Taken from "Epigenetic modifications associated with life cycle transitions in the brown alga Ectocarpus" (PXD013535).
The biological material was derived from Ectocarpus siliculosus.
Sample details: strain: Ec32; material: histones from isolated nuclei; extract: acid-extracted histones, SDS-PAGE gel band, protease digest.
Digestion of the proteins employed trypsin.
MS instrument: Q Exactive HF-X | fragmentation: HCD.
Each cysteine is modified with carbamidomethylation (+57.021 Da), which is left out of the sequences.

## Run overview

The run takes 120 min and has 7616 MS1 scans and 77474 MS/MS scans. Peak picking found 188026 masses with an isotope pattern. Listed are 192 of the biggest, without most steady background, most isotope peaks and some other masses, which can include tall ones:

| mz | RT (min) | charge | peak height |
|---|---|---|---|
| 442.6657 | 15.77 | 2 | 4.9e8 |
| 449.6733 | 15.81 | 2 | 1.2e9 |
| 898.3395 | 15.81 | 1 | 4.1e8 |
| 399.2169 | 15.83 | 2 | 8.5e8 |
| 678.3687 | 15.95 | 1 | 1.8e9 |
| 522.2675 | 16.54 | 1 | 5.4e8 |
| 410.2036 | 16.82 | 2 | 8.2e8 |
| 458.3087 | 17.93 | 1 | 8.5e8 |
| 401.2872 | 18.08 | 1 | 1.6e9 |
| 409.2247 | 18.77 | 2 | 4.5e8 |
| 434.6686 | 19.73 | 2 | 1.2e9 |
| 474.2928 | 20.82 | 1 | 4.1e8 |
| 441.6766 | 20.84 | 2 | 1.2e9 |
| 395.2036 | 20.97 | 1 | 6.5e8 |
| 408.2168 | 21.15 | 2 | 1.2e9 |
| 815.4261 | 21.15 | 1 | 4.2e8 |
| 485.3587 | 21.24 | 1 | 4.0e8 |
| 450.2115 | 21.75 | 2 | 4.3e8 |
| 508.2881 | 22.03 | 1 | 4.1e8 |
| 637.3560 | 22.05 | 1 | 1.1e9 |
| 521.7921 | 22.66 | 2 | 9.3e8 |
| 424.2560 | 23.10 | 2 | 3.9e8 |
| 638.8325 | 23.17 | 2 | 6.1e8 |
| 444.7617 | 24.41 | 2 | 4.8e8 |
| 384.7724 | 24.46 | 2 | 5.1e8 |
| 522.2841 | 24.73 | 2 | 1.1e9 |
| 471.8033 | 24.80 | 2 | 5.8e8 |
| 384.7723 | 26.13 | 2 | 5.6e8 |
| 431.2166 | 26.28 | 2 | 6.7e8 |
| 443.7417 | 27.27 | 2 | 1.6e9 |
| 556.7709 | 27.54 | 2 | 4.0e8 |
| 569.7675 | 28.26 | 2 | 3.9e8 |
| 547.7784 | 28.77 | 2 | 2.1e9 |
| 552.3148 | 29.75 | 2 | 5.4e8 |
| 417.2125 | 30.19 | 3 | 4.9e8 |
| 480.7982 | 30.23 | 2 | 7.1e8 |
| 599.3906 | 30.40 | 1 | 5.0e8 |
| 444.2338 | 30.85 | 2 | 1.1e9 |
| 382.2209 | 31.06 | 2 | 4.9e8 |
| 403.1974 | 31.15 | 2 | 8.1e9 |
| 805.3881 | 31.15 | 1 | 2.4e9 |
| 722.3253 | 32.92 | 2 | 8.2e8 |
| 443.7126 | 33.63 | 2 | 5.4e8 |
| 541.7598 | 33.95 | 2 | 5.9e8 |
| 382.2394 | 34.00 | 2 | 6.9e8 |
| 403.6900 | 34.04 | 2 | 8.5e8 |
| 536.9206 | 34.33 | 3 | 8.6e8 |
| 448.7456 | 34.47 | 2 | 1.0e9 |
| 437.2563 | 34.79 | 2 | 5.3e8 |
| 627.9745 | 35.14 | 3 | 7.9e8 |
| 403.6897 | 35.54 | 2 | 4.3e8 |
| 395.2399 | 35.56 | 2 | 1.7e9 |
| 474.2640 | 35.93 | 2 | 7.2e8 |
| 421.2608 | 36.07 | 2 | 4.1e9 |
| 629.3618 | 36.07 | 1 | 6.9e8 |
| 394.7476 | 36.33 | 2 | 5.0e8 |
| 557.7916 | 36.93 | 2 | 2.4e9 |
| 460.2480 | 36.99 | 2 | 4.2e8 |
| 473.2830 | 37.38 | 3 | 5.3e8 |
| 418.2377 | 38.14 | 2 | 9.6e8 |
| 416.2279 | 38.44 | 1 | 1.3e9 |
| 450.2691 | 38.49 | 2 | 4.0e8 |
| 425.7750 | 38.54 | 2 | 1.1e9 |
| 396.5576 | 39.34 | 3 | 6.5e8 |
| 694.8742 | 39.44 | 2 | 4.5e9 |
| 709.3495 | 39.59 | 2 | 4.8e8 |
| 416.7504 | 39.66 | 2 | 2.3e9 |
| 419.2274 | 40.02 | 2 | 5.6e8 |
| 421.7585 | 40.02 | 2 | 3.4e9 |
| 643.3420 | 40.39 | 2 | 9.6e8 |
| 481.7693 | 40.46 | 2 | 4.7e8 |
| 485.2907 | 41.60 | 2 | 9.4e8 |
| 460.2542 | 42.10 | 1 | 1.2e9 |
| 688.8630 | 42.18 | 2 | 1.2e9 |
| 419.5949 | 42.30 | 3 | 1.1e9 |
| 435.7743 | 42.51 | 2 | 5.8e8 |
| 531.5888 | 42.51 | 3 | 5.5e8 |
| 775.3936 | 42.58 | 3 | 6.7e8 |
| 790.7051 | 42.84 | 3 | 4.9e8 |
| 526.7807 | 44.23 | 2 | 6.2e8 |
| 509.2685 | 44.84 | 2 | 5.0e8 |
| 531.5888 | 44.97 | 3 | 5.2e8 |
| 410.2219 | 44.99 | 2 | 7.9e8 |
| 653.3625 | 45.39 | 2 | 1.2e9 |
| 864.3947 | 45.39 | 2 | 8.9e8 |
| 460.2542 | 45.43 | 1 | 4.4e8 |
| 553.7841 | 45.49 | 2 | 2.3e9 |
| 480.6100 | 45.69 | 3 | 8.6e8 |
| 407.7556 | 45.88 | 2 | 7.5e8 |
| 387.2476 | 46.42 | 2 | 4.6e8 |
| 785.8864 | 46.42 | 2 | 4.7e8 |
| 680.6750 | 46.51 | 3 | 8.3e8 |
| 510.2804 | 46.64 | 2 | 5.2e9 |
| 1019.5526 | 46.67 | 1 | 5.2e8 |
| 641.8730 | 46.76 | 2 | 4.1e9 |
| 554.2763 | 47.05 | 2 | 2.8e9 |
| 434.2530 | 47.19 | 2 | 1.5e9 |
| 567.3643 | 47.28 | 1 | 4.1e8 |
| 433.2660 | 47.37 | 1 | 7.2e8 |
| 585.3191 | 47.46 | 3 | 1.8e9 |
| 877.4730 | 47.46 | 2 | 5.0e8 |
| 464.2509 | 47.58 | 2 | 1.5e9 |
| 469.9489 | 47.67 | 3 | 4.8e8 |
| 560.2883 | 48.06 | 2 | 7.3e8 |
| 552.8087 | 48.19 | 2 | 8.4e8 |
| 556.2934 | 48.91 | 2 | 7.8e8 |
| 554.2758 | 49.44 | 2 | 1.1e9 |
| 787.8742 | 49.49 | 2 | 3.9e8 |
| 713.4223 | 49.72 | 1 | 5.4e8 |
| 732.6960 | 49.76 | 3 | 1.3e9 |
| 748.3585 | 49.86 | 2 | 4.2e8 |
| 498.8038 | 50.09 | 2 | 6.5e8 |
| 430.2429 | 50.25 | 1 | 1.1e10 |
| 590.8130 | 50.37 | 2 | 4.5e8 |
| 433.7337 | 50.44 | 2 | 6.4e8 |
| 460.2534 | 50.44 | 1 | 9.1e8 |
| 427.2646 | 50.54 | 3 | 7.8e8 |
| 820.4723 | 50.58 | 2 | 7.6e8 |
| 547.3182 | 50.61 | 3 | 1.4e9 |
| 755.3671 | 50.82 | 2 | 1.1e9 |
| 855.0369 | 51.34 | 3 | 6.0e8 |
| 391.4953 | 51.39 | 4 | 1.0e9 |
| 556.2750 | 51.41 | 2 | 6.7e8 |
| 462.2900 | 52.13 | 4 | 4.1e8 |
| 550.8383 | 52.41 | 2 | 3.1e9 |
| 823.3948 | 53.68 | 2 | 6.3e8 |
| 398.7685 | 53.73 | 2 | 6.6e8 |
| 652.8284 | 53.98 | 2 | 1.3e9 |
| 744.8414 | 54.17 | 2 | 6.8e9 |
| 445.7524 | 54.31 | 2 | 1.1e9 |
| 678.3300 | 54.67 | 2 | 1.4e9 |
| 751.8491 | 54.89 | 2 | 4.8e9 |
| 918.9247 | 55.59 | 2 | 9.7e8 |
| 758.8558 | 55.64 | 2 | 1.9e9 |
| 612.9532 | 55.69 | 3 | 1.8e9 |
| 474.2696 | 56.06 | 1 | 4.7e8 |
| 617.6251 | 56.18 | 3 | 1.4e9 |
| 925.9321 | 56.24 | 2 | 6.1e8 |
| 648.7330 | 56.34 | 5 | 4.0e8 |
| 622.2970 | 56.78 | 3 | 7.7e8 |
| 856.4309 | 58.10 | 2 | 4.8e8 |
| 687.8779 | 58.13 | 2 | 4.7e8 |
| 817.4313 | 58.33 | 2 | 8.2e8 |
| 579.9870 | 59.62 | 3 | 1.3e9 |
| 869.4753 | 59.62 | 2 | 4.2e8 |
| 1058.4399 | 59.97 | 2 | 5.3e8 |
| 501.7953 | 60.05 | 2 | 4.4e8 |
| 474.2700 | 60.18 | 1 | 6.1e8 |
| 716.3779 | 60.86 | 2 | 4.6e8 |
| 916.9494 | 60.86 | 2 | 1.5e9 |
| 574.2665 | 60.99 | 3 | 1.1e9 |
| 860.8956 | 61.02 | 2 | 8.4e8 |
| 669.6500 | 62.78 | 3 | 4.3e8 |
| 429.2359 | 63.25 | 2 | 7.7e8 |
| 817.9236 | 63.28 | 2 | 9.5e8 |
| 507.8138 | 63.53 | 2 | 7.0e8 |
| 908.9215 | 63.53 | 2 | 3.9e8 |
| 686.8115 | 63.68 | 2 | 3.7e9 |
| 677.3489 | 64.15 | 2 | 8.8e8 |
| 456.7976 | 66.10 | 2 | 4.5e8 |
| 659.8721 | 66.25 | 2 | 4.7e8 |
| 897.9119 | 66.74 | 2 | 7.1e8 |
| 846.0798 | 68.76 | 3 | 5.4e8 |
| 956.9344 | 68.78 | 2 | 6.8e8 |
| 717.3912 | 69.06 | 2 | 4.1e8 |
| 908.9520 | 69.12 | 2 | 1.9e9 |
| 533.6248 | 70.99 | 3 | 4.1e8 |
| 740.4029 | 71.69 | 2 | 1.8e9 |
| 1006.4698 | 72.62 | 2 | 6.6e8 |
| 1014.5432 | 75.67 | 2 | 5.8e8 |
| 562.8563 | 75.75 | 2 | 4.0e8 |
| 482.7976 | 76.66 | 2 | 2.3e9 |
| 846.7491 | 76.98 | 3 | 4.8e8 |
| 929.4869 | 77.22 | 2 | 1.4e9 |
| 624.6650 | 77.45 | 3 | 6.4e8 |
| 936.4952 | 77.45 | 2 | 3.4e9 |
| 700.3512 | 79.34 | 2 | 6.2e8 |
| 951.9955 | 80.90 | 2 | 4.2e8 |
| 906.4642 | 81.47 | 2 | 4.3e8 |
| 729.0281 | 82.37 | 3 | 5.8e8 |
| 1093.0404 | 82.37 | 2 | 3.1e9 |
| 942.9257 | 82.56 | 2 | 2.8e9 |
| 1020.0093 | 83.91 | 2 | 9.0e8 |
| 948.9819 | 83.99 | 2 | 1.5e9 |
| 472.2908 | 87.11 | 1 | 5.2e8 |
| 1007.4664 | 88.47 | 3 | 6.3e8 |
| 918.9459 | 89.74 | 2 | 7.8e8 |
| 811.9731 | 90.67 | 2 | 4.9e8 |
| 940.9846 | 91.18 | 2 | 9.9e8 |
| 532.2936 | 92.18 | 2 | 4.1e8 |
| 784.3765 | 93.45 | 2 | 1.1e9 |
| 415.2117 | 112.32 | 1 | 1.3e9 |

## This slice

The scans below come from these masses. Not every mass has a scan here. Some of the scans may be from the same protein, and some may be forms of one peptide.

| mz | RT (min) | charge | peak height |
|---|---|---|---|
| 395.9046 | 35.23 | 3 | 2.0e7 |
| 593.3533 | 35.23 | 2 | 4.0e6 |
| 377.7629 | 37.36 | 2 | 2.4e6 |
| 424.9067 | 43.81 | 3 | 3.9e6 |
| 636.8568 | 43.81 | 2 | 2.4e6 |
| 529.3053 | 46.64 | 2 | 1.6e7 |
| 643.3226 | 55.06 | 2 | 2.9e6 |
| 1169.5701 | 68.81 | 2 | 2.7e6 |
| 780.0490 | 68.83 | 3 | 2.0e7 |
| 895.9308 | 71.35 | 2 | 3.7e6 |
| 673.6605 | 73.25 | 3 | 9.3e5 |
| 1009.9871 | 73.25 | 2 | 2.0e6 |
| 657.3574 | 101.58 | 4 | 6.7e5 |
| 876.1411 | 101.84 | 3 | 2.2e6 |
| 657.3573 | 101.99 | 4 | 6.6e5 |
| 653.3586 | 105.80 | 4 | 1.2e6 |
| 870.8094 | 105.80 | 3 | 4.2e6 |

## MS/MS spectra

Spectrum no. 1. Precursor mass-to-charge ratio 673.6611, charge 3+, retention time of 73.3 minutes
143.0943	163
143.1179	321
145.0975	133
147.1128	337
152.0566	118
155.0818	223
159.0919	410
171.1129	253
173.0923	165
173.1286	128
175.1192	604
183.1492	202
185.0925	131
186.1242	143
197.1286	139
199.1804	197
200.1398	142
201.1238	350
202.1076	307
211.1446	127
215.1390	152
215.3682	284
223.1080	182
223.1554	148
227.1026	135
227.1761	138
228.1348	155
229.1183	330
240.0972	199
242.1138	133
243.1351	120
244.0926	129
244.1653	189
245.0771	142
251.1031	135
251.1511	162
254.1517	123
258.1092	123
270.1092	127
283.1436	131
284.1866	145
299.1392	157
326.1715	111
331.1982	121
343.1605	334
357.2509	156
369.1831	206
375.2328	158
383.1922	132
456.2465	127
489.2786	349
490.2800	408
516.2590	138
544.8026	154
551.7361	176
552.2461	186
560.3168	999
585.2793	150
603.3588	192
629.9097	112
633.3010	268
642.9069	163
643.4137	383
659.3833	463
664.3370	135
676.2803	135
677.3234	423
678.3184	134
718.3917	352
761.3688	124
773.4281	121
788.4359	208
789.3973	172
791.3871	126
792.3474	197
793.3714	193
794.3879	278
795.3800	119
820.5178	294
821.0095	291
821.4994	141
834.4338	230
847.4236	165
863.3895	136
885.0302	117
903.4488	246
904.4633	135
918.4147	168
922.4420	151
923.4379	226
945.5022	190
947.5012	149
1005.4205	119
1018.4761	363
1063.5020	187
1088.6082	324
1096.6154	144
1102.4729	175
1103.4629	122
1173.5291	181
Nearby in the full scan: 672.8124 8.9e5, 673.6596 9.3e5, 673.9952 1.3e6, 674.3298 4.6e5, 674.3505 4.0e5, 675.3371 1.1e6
Sequences that fit:
#1 VENLYDGPLDDEVANSIR | almost certain
Source protein: EF2, translation elongation factor 2 (EF2, D7FZQ6)
Annotated peaks:
- y5, 560.3168
- y1, 175.1192
- y6, 659.3833
- y9, 1018.4761
- a2, 201.1238
- y4, 489.2786
- b3, 343.1605
- b2, 229.1183
- y8, 903.4488
- y7, 788.4359
- y3, 375.2328
- int(DGPL), 383.1922
- int(DGP), 270.1092
- b4, 456.2465
- int(PLD), 326.1715

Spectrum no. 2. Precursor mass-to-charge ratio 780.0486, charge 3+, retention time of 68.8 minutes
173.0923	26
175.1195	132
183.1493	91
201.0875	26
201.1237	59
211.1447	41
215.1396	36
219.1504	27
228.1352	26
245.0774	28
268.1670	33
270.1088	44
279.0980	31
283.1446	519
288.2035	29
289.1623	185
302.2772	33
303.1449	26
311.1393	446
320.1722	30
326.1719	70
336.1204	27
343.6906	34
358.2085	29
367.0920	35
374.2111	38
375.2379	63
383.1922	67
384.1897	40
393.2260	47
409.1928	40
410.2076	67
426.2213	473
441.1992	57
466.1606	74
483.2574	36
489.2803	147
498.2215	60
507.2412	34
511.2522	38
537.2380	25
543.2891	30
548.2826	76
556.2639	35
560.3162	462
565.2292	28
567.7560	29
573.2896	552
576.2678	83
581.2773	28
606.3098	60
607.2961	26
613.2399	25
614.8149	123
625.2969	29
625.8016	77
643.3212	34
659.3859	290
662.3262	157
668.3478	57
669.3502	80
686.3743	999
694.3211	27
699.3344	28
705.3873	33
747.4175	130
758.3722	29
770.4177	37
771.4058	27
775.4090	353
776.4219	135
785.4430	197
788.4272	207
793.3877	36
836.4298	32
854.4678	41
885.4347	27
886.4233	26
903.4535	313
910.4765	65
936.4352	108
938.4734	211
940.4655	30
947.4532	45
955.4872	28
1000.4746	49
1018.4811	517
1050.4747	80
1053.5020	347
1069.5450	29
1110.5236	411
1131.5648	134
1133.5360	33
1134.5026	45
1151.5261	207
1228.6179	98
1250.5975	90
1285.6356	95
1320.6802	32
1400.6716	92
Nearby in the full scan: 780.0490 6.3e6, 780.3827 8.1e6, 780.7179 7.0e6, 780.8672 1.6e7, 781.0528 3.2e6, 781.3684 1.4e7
Relative to scan 1, this peptide measures about 319.16 Da heavier. Shared peaks include scan 1's y1, y3, y4, y5, y6, y7, y8 and y9. Moved by the same mass: that scan's b2 to 548.2826 (b4 here), b3 to 662.3262 (b5 here), b4 to 775.4090 (b6 here).
Sequences that fit:
#1 YRVENLYDGPLDDEVANSIR | almost certain
Source protein: EF2, translation elongation factor 2 (EF2, D7FZQ6)
Annotated peaks:
- y9, 1018.4811
- y5, 560.3162
- b9, 1110.5236
- b6, 775.4090
- b8, 1053.5020
- y8, 903.4535
- y6, 659.3859
- b7, 938.4734
- y7, 788.4272
- b5, 662.3262
- y4, 489.2803
- y10, 1131.5648
- y1, 175.1195
- a6, 747.4175
- y11(2+), 614.8149
- y11, 1228.6179
- y12, 1285.6356
- y13, 1400.6716
- int(PL-28), 183.1493
- b4, 548.2826
- int(PLD), 326.1719
- int(DGPL), 383.1922
- a7, 910.4765
- y3, 375.2379
- int(SI), 201.1237
- int(PLDD), 441.1992
- y9-18, 1000.4746
- int(DGP), 270.1088
- int(PL), 211.1447
- y7-18, 770.4177
- y12(2+), 643.3212
- int(GPL), 268.1670
- int(YD), 279.0980
- y5-17, 543.2891
- b2, 320.1722
- y3-17, 358.2085
- y2, 288.2035
- int(DE), 245.0774
- int(YDG), 336.1204
- y7-17, 771.4058
- int(NL), 228.1352
- b2-17, 303.1449
- y8-17, 886.4233

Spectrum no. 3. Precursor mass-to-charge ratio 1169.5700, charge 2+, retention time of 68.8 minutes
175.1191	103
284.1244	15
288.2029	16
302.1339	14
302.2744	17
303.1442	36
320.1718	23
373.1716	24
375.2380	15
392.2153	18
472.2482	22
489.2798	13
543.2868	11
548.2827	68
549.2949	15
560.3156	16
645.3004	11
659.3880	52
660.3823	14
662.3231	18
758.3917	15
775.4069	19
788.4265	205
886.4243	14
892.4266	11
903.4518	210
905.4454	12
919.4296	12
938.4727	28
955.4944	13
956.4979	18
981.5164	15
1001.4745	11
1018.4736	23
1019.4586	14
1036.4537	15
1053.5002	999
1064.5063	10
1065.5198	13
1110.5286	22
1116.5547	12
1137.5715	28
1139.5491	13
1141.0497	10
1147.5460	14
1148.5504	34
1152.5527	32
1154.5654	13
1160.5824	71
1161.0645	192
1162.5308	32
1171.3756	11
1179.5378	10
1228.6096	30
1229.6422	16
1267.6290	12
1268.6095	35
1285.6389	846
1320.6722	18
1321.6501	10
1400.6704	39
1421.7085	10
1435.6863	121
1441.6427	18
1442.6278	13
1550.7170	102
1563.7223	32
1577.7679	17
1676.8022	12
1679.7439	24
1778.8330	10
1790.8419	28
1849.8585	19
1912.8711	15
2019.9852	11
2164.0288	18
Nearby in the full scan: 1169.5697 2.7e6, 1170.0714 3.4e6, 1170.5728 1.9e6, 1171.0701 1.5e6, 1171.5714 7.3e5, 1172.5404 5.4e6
Same neutral mass as scan 2, in a different charge state and at about the same time. The peaks in common include scan 2's y5, y6, y7, y8, y9, y11, y12 and y13.
Sequences that fit:
#1 YRVENLYDGPLDDEVANSIR | almost certain
Source protein: EF2, translation elongation factor 2 (EF2, D7FZQ6)
Annotated peaks:
- b8, 1053.5002
- y12, 1285.6389
- y8, 903.4518
- y7, 788.4265
- p-17(2+), 1161.0645
- b12, 1435.6863
- y1, 175.1191
- b13, 1550.7170
- p-18(2+), 1160.5824
- b4, 548.2827
- y6, 659.3880
- y13, 1400.6704
- b2-17, 303.1442
- y12-17, 1268.6095
- y14, 1563.7223
- y11, 1228.6096
- y16, 1790.8419
- b7, 938.4727
- b14, 1679.7439
- y9, 1018.4736
- b2, 320.1718
- b9, 1110.5286
- y4-17, 472.2482
- b6, 775.4069
- b16, 1849.8585
- b5, 662.3231
- b11, 1320.6722
- b19, 2164.0288
- y2, 288.2029
- y5, 560.3156
- b6-17, 758.3917
- y3, 375.2380
- b8-17, 1036.4537
- y8-17, 886.4243
- y4, 489.2798
- y15, 1676.8022
- y12-18, 1267.6290
- y5-17, 543.2868
- b5-17, 645.3004
- y18-17(2+), 1001.4745
- b15, 1778.8330

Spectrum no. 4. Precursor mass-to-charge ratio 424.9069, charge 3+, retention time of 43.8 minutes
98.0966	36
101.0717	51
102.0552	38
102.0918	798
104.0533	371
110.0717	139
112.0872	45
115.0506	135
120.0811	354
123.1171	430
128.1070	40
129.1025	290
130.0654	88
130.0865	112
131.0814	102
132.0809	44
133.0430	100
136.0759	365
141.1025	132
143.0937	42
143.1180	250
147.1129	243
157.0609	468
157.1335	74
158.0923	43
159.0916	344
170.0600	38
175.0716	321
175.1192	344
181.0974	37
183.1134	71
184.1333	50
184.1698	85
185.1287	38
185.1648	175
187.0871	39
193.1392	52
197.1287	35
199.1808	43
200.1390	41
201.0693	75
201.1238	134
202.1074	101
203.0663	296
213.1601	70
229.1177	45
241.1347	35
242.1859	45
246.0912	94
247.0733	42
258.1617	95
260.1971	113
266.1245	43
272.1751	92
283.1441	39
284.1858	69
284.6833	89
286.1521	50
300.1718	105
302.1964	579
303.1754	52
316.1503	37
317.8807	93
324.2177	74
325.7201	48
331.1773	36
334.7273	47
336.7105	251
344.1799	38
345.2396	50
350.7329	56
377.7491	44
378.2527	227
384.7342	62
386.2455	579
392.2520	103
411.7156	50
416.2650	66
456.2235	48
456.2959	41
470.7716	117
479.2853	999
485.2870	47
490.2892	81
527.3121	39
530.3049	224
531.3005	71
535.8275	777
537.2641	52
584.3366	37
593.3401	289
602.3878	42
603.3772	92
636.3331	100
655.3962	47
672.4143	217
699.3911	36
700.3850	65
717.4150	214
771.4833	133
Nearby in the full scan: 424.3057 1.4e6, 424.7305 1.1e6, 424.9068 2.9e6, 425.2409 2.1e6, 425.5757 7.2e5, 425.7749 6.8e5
Sequences that fit:
#1 SDLWVK[Methyl]NIQR | highly likely
Source protein: EF2, translation elongation factor 2 (EF2, D7FZQ6)
Annotated peaks:
- y7(2+), 479.2853
- y8(2+), 535.8275
- y6(2+), 386.2455
- y1, 175.1192
- immonium W, 159.0916
- a2, 175.0716
- b2, 203.0663
- y9(2+), 593.3401
- y5(2+), 336.7105
- y4, 530.3049
- y5, 672.4143
- y6, 771.4833
- y7-17(2+), 470.7716
- y3, 416.2650
- y2, 303.1754
- immonium Q, 101.0717
- y2-17, 286.1521
- immonium R-17, 112.0872
- y1-17, 158.0923
- y8-17(2+), 527.3121
- y9-18(2+), 584.3366
- b3, 316.1503

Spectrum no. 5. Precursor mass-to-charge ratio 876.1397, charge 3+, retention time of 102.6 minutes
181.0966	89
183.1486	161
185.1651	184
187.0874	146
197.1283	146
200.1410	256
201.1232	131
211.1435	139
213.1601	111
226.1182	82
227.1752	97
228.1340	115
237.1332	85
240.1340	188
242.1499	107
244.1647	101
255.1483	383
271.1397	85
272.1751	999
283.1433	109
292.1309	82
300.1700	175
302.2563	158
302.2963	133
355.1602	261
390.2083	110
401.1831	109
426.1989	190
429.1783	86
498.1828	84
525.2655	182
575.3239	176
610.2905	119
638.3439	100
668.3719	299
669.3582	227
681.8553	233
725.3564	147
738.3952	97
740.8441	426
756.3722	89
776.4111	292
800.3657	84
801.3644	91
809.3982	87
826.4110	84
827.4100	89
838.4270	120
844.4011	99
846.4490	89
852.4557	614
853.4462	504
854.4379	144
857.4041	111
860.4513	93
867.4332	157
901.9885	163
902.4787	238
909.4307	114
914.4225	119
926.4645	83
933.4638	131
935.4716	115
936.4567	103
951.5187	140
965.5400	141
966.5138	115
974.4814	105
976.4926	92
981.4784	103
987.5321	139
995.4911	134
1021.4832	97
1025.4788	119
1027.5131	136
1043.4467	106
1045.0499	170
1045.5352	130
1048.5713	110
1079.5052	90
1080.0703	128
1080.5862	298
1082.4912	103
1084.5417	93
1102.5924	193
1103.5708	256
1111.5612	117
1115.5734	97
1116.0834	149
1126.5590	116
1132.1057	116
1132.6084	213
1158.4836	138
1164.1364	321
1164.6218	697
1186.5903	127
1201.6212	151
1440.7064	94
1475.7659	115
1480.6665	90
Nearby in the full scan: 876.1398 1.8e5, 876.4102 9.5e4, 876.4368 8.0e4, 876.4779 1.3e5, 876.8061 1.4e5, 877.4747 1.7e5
Sequences that fit:
#1 WLPAADAVLEM[Oxidation]IVVHLPSPPQAQK | highly likely
Source protein: EF2, translation elongation factor 2 (EF2, D7FZQ6)
Annotated peaks:
- a2, 272.1751
- y8, 852.4557
- y22(2+), 1164.1364
- y6, 668.3719
- y22(3+), 776.4111
- int(PAAD), 355.1602
- b21-17(2+), 1132.6084
- y10, 1102.5924
- int(PAADA), 426.1989
- int(PAA), 240.1340
- int(PAADAV), 525.2655
- b2, 300.1700
- y16(2+), 901.9885
- b7, 725.3564
- y9, 965.5400
- y17(2+), 951.5187
- y20(2+), 1080.0703
- b21-18(2+), 1132.1057

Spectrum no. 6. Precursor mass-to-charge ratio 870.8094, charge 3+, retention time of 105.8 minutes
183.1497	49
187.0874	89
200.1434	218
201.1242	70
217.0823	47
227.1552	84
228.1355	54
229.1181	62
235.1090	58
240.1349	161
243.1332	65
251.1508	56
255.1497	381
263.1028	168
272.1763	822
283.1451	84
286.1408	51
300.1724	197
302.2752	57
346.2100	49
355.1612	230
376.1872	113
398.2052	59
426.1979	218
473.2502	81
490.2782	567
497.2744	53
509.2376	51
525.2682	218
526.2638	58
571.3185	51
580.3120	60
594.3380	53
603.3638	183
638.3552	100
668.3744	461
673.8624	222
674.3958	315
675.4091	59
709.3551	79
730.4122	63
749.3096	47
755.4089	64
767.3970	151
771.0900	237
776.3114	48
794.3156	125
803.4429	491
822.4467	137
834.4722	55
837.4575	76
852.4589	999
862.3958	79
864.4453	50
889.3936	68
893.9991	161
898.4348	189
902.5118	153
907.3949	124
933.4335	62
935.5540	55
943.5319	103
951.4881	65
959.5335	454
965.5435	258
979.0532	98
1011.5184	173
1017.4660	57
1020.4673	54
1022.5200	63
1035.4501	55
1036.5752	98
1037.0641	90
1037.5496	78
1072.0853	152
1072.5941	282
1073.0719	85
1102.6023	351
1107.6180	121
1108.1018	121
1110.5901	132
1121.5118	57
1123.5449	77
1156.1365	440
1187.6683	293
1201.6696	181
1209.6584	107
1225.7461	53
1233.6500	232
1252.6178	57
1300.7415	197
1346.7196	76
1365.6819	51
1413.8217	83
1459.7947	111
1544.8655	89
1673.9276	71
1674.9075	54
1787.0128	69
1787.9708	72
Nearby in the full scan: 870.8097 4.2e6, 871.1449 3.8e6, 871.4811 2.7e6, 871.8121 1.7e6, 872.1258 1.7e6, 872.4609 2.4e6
Compared with scan 5, the neutral mass is about 15.99 Da lighter. The peaks in common include scan 5's b2, y6, y8, y9 and y10. Shifted by that mass, divided by the ion's charge: scan 5's y16(2+) to 893.9991, y17(2+) to 943.5319, y20(2+) to 1072.0853, y22(2+) to 1156.1365, y22(3+) to 771.0900.
Sequences that fit:
#1 WLPAADAVLEMIVVHLPSPPQAQK | almost certain
Source protein: EF2, translation elongation factor 2 (EF2, D7FZQ6)
Annotated peaks:
- y8, 852.4589
- a2, 272.1763
- y6, 668.3744
- y22(2+), 1156.1365
- y10, 1102.6023
- y20(2+) M+1, 1072.5941
- y9, 965.5435
- y22(3+), 771.0900
- int(PAAD), 355.1612
- int(PAADAV), 525.2682
- int(PAADA), 426.1979
- b2, 300.1724
- y12, 1300.7415
- y11, 1201.6696
- int(PAA), 240.1349
- y16(2+), 893.9991
- y20(2+), 1072.0853
- y17(2+), 943.5319
- y19(2+), 1036.5752
- y18(2+), 979.0532
- y14, 1544.8655
- y13, 1413.8217
- y15(2+), 837.4575
- y15, 1673.9276
- y16, 1787.0128
- y7, 755.4089
- int(DAV), 286.1408
- y5, 571.3185
- y3, 346.2100
Further peaks fit a co-eluting peptide: FDTTEEAISELSTDLGVEALPAFR [z=3] - b2 263.1028, y4 490.2782, y5 603.3638, y6 674.3958, y7 803.4429, y8 902.5118, y9 959.5335

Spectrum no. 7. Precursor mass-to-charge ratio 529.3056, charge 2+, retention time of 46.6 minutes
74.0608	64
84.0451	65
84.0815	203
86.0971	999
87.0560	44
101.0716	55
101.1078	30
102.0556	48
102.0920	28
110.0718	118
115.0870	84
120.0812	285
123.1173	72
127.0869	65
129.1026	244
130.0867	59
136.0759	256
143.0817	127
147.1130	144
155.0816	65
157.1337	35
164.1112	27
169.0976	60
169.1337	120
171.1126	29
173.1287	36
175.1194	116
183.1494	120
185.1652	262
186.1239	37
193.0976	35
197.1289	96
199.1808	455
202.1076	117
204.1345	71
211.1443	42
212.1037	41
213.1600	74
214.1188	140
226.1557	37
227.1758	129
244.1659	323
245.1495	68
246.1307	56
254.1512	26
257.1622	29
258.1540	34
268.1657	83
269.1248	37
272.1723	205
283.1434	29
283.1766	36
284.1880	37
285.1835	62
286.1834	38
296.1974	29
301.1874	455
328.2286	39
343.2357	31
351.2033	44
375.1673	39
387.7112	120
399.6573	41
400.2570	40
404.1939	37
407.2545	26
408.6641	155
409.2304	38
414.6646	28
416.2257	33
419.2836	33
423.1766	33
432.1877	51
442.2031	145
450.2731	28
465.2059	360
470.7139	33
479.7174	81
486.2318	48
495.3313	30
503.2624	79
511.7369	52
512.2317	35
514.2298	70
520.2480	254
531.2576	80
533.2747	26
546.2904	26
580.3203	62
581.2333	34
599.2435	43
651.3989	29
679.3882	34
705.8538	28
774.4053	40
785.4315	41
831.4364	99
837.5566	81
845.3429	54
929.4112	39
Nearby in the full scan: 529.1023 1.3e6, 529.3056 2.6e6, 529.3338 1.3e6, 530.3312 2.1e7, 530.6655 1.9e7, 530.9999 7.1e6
Sequences that fit:
#1 ILGPNYVPGK | almost certain
Source protein: EF2, translation elongation factor 2 (EF2, D7FZQ6)
Annotated peaks:
- immonium L/I, 86.0971
- a2, 199.1808
- y3, 301.1874
- immonium Y, 136.0759
- y1-18, 129.1026
- immonium K-17, 84.0815
- y1, 147.1130
- b2, 227.1758
- y7(2+), 387.7112
- y8, 831.4364
- int(LGP), 268.1657
- y2, 204.1345
- y1-17, 130.0867
- int(GPNY), 432.1877
- immonium N, 87.0560
- y4, 400.2570
- int(PNY), 375.1673
- int(GPN), 269.1248
- y2-18, 186.1239
- y3-18, 283.1766
- y8(2+), 416.2257
- immonium K, 101.1078
- y5-17, 546.2904
- int(VPG), 254.1512

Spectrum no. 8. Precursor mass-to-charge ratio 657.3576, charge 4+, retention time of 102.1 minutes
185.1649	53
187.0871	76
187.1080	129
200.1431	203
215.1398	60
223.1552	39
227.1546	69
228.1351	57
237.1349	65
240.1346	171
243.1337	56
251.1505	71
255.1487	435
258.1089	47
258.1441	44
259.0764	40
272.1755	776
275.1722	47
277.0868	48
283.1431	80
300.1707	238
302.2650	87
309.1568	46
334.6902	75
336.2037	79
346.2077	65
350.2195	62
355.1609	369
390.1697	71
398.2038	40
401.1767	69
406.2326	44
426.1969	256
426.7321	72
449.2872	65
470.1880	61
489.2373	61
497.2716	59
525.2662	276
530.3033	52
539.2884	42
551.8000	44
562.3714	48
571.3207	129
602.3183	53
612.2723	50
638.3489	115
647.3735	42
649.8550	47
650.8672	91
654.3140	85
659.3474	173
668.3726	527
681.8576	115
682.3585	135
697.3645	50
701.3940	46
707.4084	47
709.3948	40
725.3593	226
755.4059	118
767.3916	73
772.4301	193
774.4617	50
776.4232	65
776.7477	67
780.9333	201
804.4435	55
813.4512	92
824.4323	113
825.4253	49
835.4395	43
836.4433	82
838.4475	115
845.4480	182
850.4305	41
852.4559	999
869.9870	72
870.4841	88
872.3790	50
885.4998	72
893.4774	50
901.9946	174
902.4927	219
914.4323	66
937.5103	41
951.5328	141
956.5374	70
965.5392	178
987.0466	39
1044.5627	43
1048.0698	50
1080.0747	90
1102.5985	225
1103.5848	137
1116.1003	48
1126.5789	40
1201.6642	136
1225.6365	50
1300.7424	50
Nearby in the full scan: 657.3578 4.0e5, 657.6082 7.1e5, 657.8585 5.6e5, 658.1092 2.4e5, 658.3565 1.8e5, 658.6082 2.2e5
The same neutral mass as scan 5, at another charge and at about the same time. Recurring here: scan 5's y6, y8, y9, y10, y16(2+), y17(2+), y20(2+) and y22(3+).
Sequences that fit:
#1 WLPAADAVLEM[Oxidation]IVVHLPSPPQAQK | almost certain
Source protein: EF2, translation elongation factor 2 (EF2, D7FZQ6)
Annotated peaks:
- y8, 852.4559
- a2, 272.1755
- y6, 668.3726
- int(PAAD), 355.1609
- int(PAADAV), 525.2662
- int(PAADA), 426.1969
- b2, 300.1707
- b7, 725.3593
- y10, 1102.5985
- y16(2+) M+1, 902.4927
- y14(2+), 780.9333
- y14-17(2+), 772.4301
- y15(2+), 845.4480
- y9, 965.5392
- y16(2+), 901.9946
- int(PAA), 240.1346
- y17(2+), 951.5328
- y11, 1201.6642
- y5, 571.3207
- y7, 755.4059
- b8, 824.4323
- y15-64(2+), 813.4512
- y12(2+), 650.8672
- y20(2+), 1080.0747
- b6, 654.3140
- y15-18(2+), 836.4433
- int(VVH), 336.2037
- y6(2+), 334.6902
- y8(2+), 426.7321
- int(HL), 251.1505
- int(LEM[Oxidation]), 390.1697
- int(IVVH), 449.2872
- int(VH), 237.1349
- y22(3+), 776.4232
- y3, 346.2077
- int(VHL), 350.2195
- int(VLEM[Oxidation]), 489.2373
- int(LE-28), 215.1398
- int(LE), 243.1337
- y12, 1300.7424
- y16-17(2+), 893.4774
- a7, 697.3645
- int(EM[Oxidation]), 277.0868
- y13(2+), 707.4084
- y2, 275.1722
- int(AAD), 258.1089
- y10(2+), 551.8000
- y2-17, 258.1441
- y19(2+), 1044.5627
- y8-17, 835.4395
- b5, 539.2884
- b9, 937.5103
- int(EM[Oxidation]-18), 259.0764
- int(HL-28), 223.1552
- y18(2+), 987.0466

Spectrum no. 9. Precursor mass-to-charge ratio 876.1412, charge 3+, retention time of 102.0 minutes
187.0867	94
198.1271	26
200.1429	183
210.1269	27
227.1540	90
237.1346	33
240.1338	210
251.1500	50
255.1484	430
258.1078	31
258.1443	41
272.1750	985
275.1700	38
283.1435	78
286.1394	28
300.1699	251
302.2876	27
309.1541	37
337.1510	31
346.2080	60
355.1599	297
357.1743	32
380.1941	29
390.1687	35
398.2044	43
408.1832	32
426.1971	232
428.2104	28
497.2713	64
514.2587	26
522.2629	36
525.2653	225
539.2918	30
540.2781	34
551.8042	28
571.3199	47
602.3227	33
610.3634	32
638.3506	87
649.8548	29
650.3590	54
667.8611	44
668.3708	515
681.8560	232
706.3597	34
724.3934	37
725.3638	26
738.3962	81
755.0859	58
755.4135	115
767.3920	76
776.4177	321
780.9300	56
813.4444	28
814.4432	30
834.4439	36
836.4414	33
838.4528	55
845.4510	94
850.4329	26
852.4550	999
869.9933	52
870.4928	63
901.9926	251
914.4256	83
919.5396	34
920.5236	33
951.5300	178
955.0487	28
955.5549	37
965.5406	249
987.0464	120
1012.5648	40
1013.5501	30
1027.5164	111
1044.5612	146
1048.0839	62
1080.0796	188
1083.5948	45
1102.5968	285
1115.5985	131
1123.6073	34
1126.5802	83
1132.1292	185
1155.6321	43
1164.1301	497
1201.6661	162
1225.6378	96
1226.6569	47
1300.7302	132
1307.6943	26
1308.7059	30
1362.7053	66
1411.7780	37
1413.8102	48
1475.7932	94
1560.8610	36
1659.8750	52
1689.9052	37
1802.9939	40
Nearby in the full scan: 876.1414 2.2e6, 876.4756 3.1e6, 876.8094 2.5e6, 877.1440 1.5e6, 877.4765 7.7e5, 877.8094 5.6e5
Same neutral mass as scan 8, at another charge and at about the same time. Recurring here: scan 8's y14(2+), y15(2+), y16(2+), y17(2+), y18(2+), y19(2+), y20(2+) and y22(3+).
Sequences that fit:
#1 WLPAADAVLEM[Oxidation]IVVHLPSPPQAQK | almost certain
Source protein: EF2, translation elongation factor 2 (EF2, D7FZQ6)
Annotated peaks:
- y8, 852.4550
- a2, 272.1750
- y6, 668.3708
- y22(2+), 1164.1301
- y22(3+), 776.4177
- int(PAAD), 355.1599
- y10, 1102.5968
- y16(2+), 901.9926
- b2, 300.1699
- y9, 965.5406
- int(PAADA), 426.1971
- int(PAADAV), 525.2653
- int(PAA), 240.1338
- y20(2+), 1080.0796
- y22-64(2+), 1132.1292
- y17(2+), 951.5300
- y11, 1201.6661
- y19(2+), 1044.5612
- y12, 1300.7302
- y21(2+), 1115.5985
- y18(2+), 987.0464
- y15(2+), 845.4510
- y16-64(2+) M+1, 870.4928
- y20-64(2+), 1048.0839
- y3, 346.2080
- y14(2+), 780.9300
- y16-64(2+), 869.9933
- int(HL), 251.1500
- y13, 1413.8102
- y5, 571.3199
- y21-64(2+), 1083.5948
- y2-17, 258.1443
- y16, 1802.9939
- y19-64(2+), 1012.5648
- y2, 275.1700
- y15, 1689.9052
- y18-64(2+) M+1, 955.5549
- int(PPQAQ), 522.2629
- y14, 1560.8610
- y8-18, 834.4439
- int(LEM[Oxidation]), 390.1687
- int(VH), 237.1346
- y15-18(2+), 836.4414
- int(ADAV), 357.1743
- int(AAD), 258.1078
- b5, 539.2918
- y10(2+), 551.8042
- int(DAV), 286.1394
- y18-64(2+), 955.0487
- b7, 725.3638

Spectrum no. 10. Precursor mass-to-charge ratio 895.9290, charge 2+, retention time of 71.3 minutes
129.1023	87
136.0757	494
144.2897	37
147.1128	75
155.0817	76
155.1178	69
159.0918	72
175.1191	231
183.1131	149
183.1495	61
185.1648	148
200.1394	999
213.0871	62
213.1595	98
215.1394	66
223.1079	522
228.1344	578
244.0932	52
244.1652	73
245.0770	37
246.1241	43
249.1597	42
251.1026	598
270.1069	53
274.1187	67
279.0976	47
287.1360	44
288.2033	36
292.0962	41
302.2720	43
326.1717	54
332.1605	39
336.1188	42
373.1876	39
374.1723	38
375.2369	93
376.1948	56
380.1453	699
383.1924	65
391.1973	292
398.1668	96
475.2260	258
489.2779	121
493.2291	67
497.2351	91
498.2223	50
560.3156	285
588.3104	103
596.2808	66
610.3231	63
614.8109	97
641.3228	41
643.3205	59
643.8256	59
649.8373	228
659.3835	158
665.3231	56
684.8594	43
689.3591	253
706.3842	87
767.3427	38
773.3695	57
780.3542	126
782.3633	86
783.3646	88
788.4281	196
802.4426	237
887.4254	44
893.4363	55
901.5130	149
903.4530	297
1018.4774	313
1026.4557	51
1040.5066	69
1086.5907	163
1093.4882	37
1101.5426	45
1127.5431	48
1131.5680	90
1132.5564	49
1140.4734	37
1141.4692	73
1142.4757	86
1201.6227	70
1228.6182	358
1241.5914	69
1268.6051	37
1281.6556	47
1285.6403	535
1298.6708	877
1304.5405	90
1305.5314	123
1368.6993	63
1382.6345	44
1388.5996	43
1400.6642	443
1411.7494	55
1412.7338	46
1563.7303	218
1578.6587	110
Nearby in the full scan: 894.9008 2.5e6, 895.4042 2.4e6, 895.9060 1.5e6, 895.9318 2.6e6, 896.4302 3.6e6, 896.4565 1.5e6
Against scan 1, the neutral mass is about 228.12 Da lighter. Recurring here: scan 1's y1, y3, y4, y5, y6, y7, y8 and y9. Moved by the same mass: scan 1's b4 to 228.1344 (b2 here).
Sequences that fit:
#1 NLYDGPLDDEVANSIR | almost certain
Source protein: EF2, translation elongation factor 2 (EF2, D7FZQ6)
Annotated peaks:
- a2, 200.1394
- int(YD-28), 251.1026
- b2, 228.1344
- y12, 1285.6403
- immonium Y, 136.0757
- y13, 1400.6642
- y11, 1228.6182
- y9, 1018.4774
- y8, 903.4530
- b3, 391.1973
- y5, 560.3156
- y1, 175.1191
- y14, 1563.7303
- y7, 788.4281
- y6, 659.3835
- y4, 489.2779
- y11(2+), 614.8109
- y3, 375.2369
- y10, 1131.5680
- y14(2+), 782.3633
- int(GP), 155.0817
- int(DGPL), 383.1924
- y12(2+) M+1, 643.8256
- y12(2+), 643.3205
- int(PLD), 326.1717
- int(DGP), 270.1069
- int(YD), 279.0976
- p-17(2+), 887.4254
- int(YDG), 336.1188
- b3-18, 373.1876
- b3-17, 374.1723
- int(DE), 245.0770
- y12-17, 1268.6051
- y2, 288.2033

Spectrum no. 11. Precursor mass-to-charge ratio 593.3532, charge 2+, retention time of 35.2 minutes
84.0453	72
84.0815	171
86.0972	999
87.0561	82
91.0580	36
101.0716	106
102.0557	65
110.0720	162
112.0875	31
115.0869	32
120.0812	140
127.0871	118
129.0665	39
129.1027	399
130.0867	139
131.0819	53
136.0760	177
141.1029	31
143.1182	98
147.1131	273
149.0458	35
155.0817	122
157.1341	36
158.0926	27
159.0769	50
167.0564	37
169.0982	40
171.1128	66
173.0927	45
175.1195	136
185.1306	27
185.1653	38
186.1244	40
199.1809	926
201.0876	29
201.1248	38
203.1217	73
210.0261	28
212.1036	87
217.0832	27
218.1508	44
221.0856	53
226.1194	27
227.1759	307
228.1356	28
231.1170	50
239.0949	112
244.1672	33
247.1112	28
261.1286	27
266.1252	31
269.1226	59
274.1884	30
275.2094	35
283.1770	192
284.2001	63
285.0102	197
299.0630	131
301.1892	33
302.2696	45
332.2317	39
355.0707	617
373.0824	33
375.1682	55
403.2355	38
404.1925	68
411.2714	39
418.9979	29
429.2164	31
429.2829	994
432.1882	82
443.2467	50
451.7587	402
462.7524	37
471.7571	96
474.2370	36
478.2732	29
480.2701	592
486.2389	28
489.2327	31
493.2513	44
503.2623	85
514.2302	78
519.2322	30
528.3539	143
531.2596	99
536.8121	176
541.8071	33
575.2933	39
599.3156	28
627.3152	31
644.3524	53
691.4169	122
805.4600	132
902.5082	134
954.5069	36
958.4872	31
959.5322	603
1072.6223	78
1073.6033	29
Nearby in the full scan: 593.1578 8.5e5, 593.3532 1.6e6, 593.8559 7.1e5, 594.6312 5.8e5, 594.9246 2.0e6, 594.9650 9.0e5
Relative to scan 7, the neutral mass is about 128.10 Da heavier. Shared peaks include that scan's b2 and y1. Moved by the same mass, divided by the ion's charge: scan 7's y2 to 332.2317 (y3 here), y3 to 429.2829 (y4 here), y4 to 528.3539 (y5 here), y7(2+) to 451.7587 (y8(2+) here), y8 to 959.5322 (y9 here).
Sequences that fit:
#1 ILGPNYVPGKK | almost certain
Source protein: EF2, translation elongation factor 2 (EF2, D7FZQ6)
Annotated peaks:
- immonium L/I, 86.0972
- y4, 429.2829
- a2, 199.1809
- y9, 959.5322
- y9(2+), 480.2701
- y8(2+), 451.7587
- y1-18, 129.1027
- b2, 227.1759
- y1, 147.1131
- int(PGK), 283.1770
- immonium Y, 136.0760
- y10(2+), 536.8121
- immonium K-17, 84.0815
- y5, 528.3539
- y1-17, 130.0867
- y8, 902.5082
- y7, 805.4600
- y6, 691.4169
- int(GP), 155.0817
- int(GP-28), 127.0871
- int(LG-28), 143.1182
- y9-17(2+), 471.7571
- int(PN), 212.1036
- immonium N, 87.0561
- int(GPNY), 432.1882
- y10, 1072.6223
- int(LG), 171.1128
- b3, 284.2001
- int(PNY), 375.1682
- y8-17(2+), 443.2467
- int(GK), 186.1244
- y4-18, 411.2714
- y3, 332.2317
- y7(2+), 403.2355
- int(PNYV), 474.2370
- y2, 275.2094
- b5-17, 478.2732

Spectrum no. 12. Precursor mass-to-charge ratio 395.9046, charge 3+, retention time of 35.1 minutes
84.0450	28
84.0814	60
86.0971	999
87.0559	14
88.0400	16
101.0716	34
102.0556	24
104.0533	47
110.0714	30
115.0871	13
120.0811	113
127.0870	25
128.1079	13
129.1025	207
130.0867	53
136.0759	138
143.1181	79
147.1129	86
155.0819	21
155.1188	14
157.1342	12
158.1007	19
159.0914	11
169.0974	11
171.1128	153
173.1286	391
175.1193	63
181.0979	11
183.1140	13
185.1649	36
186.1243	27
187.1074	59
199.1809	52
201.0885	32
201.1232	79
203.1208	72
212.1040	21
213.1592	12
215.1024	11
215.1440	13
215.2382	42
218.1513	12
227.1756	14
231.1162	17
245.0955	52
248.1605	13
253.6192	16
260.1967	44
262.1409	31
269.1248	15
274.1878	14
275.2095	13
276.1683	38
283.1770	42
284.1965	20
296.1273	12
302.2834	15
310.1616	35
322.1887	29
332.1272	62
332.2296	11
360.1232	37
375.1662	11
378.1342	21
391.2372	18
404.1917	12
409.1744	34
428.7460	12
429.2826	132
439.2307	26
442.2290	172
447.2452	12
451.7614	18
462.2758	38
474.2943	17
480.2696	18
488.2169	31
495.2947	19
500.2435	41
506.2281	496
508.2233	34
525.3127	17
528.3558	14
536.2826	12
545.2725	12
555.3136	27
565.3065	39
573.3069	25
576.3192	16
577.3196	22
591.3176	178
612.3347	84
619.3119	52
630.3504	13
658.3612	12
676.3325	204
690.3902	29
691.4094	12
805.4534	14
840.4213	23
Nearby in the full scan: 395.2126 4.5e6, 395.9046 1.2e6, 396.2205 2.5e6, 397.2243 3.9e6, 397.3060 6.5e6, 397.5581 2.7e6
The same neutral mass as scan 11, in a different charge state and at about the same time. Shared peaks include scan 11's y2, y3, y4, y5, y6, y7, y8(2+) and y9(2+).
Sequences that fit:
#1 ILGPNYVPGKK | almost certain
Source protein: EF2, translation elongation factor 2 (EF2, D7FZQ6)
Annotated peaks:
- immonium L/I, 86.0971
- y1-18, 129.1025
- immonium Y, 136.0759
- y4, 429.2826
- y1, 147.1129
- immonium K-17, 84.0814
- y1-17, 130.0867
- a2, 199.1809
- int(PGK), 283.1770
- b3, 284.1965
- b5, 495.2947
- y8(2+), 451.7614
- y9(2+), 480.2696
- int(GPN), 269.1248
- y7, 805.4534
- immonium N, 87.0559
- b2, 227.1756
- y5, 528.3558
- y4(2+), 215.1440
- y2, 275.2095
- b6, 658.3612
- y6, 691.4094
- y3, 332.2296
- int(PNY), 375.1662
Further peaks fit a co-eluting peptide: LGLPM[Oxidation]DK [z=2] - b2 171.1128, y2 262.1409, y3 409.1744, y4 506.2281, y5 619.3119, y6 676.3325

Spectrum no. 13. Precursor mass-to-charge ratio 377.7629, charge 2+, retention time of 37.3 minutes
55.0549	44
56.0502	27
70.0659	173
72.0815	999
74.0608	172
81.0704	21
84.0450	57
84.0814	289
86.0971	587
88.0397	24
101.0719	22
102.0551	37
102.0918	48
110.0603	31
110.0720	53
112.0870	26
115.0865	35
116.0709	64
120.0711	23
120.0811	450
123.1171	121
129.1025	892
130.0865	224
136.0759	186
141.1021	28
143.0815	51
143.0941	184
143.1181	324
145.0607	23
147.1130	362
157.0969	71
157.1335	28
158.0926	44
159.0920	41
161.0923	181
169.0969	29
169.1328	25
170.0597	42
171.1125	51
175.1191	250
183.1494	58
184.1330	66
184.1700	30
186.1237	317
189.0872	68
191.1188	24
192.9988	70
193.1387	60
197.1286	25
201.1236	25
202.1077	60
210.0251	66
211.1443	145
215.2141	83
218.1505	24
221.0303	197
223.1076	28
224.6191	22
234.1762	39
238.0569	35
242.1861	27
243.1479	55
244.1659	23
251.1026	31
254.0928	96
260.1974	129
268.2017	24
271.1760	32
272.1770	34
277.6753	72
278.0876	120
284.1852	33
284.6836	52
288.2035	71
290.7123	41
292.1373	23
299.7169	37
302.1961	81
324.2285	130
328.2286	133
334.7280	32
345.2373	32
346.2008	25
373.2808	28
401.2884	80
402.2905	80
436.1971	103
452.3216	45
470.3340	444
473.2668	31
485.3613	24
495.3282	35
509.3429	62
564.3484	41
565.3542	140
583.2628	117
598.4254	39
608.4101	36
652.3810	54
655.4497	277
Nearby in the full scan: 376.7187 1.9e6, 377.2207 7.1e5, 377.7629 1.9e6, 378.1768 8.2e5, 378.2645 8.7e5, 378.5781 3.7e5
Sequences that fit:
#1 VGKPLLK | almost certain
Source protein: EF2, translation elongation factor 2 (EF2, D7FZQ6)
Annotated peaks:
- immonium V, 72.0815
- a2, 129.1025
- immonium L/I, 86.0971
- y4, 470.3340
- y1, 147.1130
- int(GK), 186.1237
- immonium K-17, 84.0814
- y6, 655.4497
- y1-17, 130.0865
- immonium P, 70.0659
- int(PL), 211.1443
- y6(2+), 328.2286
- int(PLL), 324.2285
- y2, 260.1974
- b2, 157.0969
- int(PL-28), 183.1494
- y4-18, 452.3216
- y5, 598.4254
- y5(2+), 299.7169
- b6, 608.4101
- b5, 495.3282
- y3, 373.2808
- y2-18, 242.1861

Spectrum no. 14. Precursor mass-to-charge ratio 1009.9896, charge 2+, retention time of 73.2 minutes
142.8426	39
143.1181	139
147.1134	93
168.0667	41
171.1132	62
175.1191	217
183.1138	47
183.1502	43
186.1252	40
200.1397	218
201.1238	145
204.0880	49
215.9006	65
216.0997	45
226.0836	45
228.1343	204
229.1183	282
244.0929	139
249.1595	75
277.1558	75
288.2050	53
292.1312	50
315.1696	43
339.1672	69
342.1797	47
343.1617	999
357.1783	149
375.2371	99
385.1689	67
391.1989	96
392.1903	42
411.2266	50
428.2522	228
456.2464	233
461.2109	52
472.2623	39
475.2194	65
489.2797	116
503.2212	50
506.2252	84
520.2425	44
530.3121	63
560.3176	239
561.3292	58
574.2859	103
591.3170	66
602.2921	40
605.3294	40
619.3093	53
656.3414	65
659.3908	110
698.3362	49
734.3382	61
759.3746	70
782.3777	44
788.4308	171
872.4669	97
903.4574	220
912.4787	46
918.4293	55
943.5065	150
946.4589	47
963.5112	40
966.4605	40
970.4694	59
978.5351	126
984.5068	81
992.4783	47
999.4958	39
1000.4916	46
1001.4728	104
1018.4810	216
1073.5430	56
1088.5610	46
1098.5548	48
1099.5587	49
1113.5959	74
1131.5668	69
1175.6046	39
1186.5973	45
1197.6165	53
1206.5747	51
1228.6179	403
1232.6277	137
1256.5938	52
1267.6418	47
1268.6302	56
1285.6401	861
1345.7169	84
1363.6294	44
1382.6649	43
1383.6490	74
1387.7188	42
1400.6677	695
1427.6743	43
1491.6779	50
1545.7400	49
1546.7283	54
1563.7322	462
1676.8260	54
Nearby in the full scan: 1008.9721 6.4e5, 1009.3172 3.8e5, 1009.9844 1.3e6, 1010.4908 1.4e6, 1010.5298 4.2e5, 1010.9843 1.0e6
The same neutral mass as scan 1, in a different charge state and at about the same time. Shared peaks include scan 1's y1, y3, y4, y5, y6, y7, y8 and y9.
Sequences that fit:
#1 VENLYDGPLDDEVANSIR | almost certain
Source protein: EF2, translation elongation factor 2 (EF2, D7FZQ6)
Annotated peaks:
- b3, 343.1617
- y12, 1285.6401
- y13, 1400.6677
- y14, 1563.7322
- y11, 1228.6179
- b2, 229.1183
- y5, 560.3176
- b4, 456.2464
- a4, 428.2522
- y8, 903.4574
- int(NL-28), 200.1397
- y1, 175.1191
- y9, 1018.4810
- int(NL), 228.1343
- y7, 788.4308
- int(ENL), 357.1783
- a2, 201.1238
- int(VA-28), 143.1181
- int(EN), 244.0929
- y4, 489.2797
- y6, 659.3908
- p-17(2+), 1001.4728
- y3, 375.2371
- int(NLY), 391.1989
- int(NLYD), 506.2252
- int(LY), 277.1558
- int(LY-28), 249.1595
- y13-17, 1383.6490
- int(ENL-18), 339.1672
- y10, 1131.5668
- a5, 591.3170
- int(VA), 171.1132
- b6, 734.3382
- y15, 1676.8260
- b5, 619.3093
- y2, 288.2050
- y12-18, 1267.6418
- int(EN-28), 216.0997
- int(EN-18), 226.0836
- y14(2+), 782.3777
- int(ENLY), 520.2425
- a3, 315.1696
- y13-18, 1382.6649

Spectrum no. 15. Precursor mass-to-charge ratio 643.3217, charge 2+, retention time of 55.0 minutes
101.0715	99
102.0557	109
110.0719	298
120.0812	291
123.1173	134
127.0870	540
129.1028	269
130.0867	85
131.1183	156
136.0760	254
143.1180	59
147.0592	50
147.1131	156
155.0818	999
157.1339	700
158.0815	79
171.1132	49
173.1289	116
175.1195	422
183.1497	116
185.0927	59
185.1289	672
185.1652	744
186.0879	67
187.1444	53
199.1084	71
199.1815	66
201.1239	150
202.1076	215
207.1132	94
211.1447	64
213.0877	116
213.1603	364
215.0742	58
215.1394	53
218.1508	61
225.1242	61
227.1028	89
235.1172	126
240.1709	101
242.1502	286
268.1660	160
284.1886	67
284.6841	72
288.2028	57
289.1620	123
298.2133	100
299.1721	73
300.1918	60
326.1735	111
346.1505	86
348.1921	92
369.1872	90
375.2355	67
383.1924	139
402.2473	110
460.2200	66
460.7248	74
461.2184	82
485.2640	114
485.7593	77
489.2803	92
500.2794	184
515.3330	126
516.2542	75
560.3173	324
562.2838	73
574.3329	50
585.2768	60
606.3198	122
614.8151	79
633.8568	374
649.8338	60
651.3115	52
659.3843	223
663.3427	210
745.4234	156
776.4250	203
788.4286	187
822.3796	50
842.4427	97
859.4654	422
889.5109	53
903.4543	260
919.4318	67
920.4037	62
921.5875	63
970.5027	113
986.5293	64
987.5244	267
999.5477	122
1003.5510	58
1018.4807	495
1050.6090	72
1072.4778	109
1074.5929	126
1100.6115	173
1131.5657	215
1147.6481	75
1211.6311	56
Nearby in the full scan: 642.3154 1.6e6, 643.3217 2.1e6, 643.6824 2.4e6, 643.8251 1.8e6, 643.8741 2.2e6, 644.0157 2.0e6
Against scan 10, this peptide measures about 505.21 Da lighter. The peaks in common include scan 10's y4, y5, y6, y7, y8, y9, y10 and y11(2+).
Sequences that fit:
#1 GPLDDEVANSIR | almost certain
Source protein: EF2, translation elongation factor 2 (EF2, D7FZQ6)
Annotated peaks:
- b2, 155.0818
- a2, 127.0870
- y9, 1018.4807
- y1, 175.1195
- y5, 560.3173
- y8, 903.4543
- y6, 659.3843
- y10, 1131.5657
- y7, 788.4286
- b3, 268.1660
- b4, 383.1924
- int(PLD), 326.1735
- immonium E, 102.0557
- a3, 240.1709
- y4, 489.2803
- y11(2+), 614.8151
- y3, 375.2355
- y2, 288.2028

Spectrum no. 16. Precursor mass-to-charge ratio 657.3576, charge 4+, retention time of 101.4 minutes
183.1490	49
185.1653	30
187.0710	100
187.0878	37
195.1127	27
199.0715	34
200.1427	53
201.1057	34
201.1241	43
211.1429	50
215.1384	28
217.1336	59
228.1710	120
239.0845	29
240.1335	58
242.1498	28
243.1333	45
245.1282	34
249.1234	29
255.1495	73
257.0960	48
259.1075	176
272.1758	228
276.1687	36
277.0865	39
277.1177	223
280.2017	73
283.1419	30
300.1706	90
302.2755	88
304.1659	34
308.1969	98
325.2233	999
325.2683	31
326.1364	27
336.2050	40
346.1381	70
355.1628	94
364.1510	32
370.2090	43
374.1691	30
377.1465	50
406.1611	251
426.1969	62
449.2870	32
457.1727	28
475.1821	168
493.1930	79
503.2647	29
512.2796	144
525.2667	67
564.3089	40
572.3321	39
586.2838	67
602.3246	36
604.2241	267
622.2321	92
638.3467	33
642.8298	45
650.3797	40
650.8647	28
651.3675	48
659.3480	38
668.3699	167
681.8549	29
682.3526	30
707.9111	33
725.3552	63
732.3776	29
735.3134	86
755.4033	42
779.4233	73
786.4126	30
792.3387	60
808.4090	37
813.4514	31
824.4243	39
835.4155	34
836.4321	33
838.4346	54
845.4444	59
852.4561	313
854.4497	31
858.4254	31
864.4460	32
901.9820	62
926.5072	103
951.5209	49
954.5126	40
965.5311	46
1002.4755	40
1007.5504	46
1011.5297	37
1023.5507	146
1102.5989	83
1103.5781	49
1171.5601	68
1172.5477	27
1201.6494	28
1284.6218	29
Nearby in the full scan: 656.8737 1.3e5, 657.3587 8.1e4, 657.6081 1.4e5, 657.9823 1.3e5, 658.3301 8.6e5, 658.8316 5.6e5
The same precursor as scan 8. Shared peaks include scan 8's y8, y9, y10, y11, y12(2+), y15(2+), y16(2+) and y17(2+).
Sequences that fit:
#1 WLPAADAVLEM[Oxidation]IVVHLPSPPQAQK | highly likely
Source protein: EF2, translation elongation factor 2 (EF2, D7FZQ6)
Annotated peaks:
- y8, 852.4561
- a2, 272.1758
- y6, 668.3699
- b2, 300.1706
- y10, 1102.5989
- b7, 725.3552
- y16(2+), 901.9820
- y15(2+), 845.4444
- y17(2+), 951.5209
- y9, 965.5311
- y7, 755.4033
- b8, 824.4243
- y8-17, 835.4155
- y15-18(2+), 836.4321
- y15-64(2+), 813.4514
- y12(2+), 650.8647
- y11, 1201.6494

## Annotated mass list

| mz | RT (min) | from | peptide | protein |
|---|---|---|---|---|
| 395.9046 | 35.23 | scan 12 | ILGPNYVPGKK | EF2 |
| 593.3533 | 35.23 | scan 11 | ILGPNYVPGKK | EF2 |
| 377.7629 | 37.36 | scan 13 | VGKPLLK | EF2 |
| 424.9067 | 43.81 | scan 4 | SDLWVK[Methyl]NIQR | EF2 |
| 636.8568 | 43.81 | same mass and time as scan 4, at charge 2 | SDLWVK[Methyl]NIQR | EF2 |
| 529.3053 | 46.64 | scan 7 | ILGPNYVPGK | EF2 |
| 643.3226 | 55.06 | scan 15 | GPLDDEVANSIR | EF2 |
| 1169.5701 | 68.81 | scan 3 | YRVENLYDGPLDDEVANSIR | EF2 |
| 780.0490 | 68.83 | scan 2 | YRVENLYDGPLDDEVANSIR | EF2 |
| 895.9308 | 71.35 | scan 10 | NLYDGPLDDEVANSIR | EF2 |
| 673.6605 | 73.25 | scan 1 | VENLYDGPLDDEVANSIR | EF2 |
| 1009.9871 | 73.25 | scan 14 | VENLYDGPLDDEVANSIR | EF2 |
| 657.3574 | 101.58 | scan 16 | WLPAADAVLEM[Oxidation]IVVHLPSPPQAQK | EF2 |
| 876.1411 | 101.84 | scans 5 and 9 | WLPAADAVLEM[Oxidation]IVVHLPSPPQAQK | EF2 |
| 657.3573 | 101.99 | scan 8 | WLPAADAVLEM[Oxidation]IVVHLPSPPQAQK | EF2 |
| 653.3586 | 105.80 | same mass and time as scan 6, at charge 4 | WLPAADAVLEMIVVHLPSPPQAQK | EF2 |
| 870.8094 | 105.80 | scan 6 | WLPAADAVLEMIVVHLPSPPQAQK | EF2 |

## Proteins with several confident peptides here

- Scans 1, 2, 3, 4, 5, 6, 7, 8, 9, 10, 11, 12, 13, 14, 15 and 16: 9 peptides of EF2, translation elongation factor 2 (EF2, D7FZQ6). These scans cover residues 352-358, 364-407 and 452-472 of its 881 residues.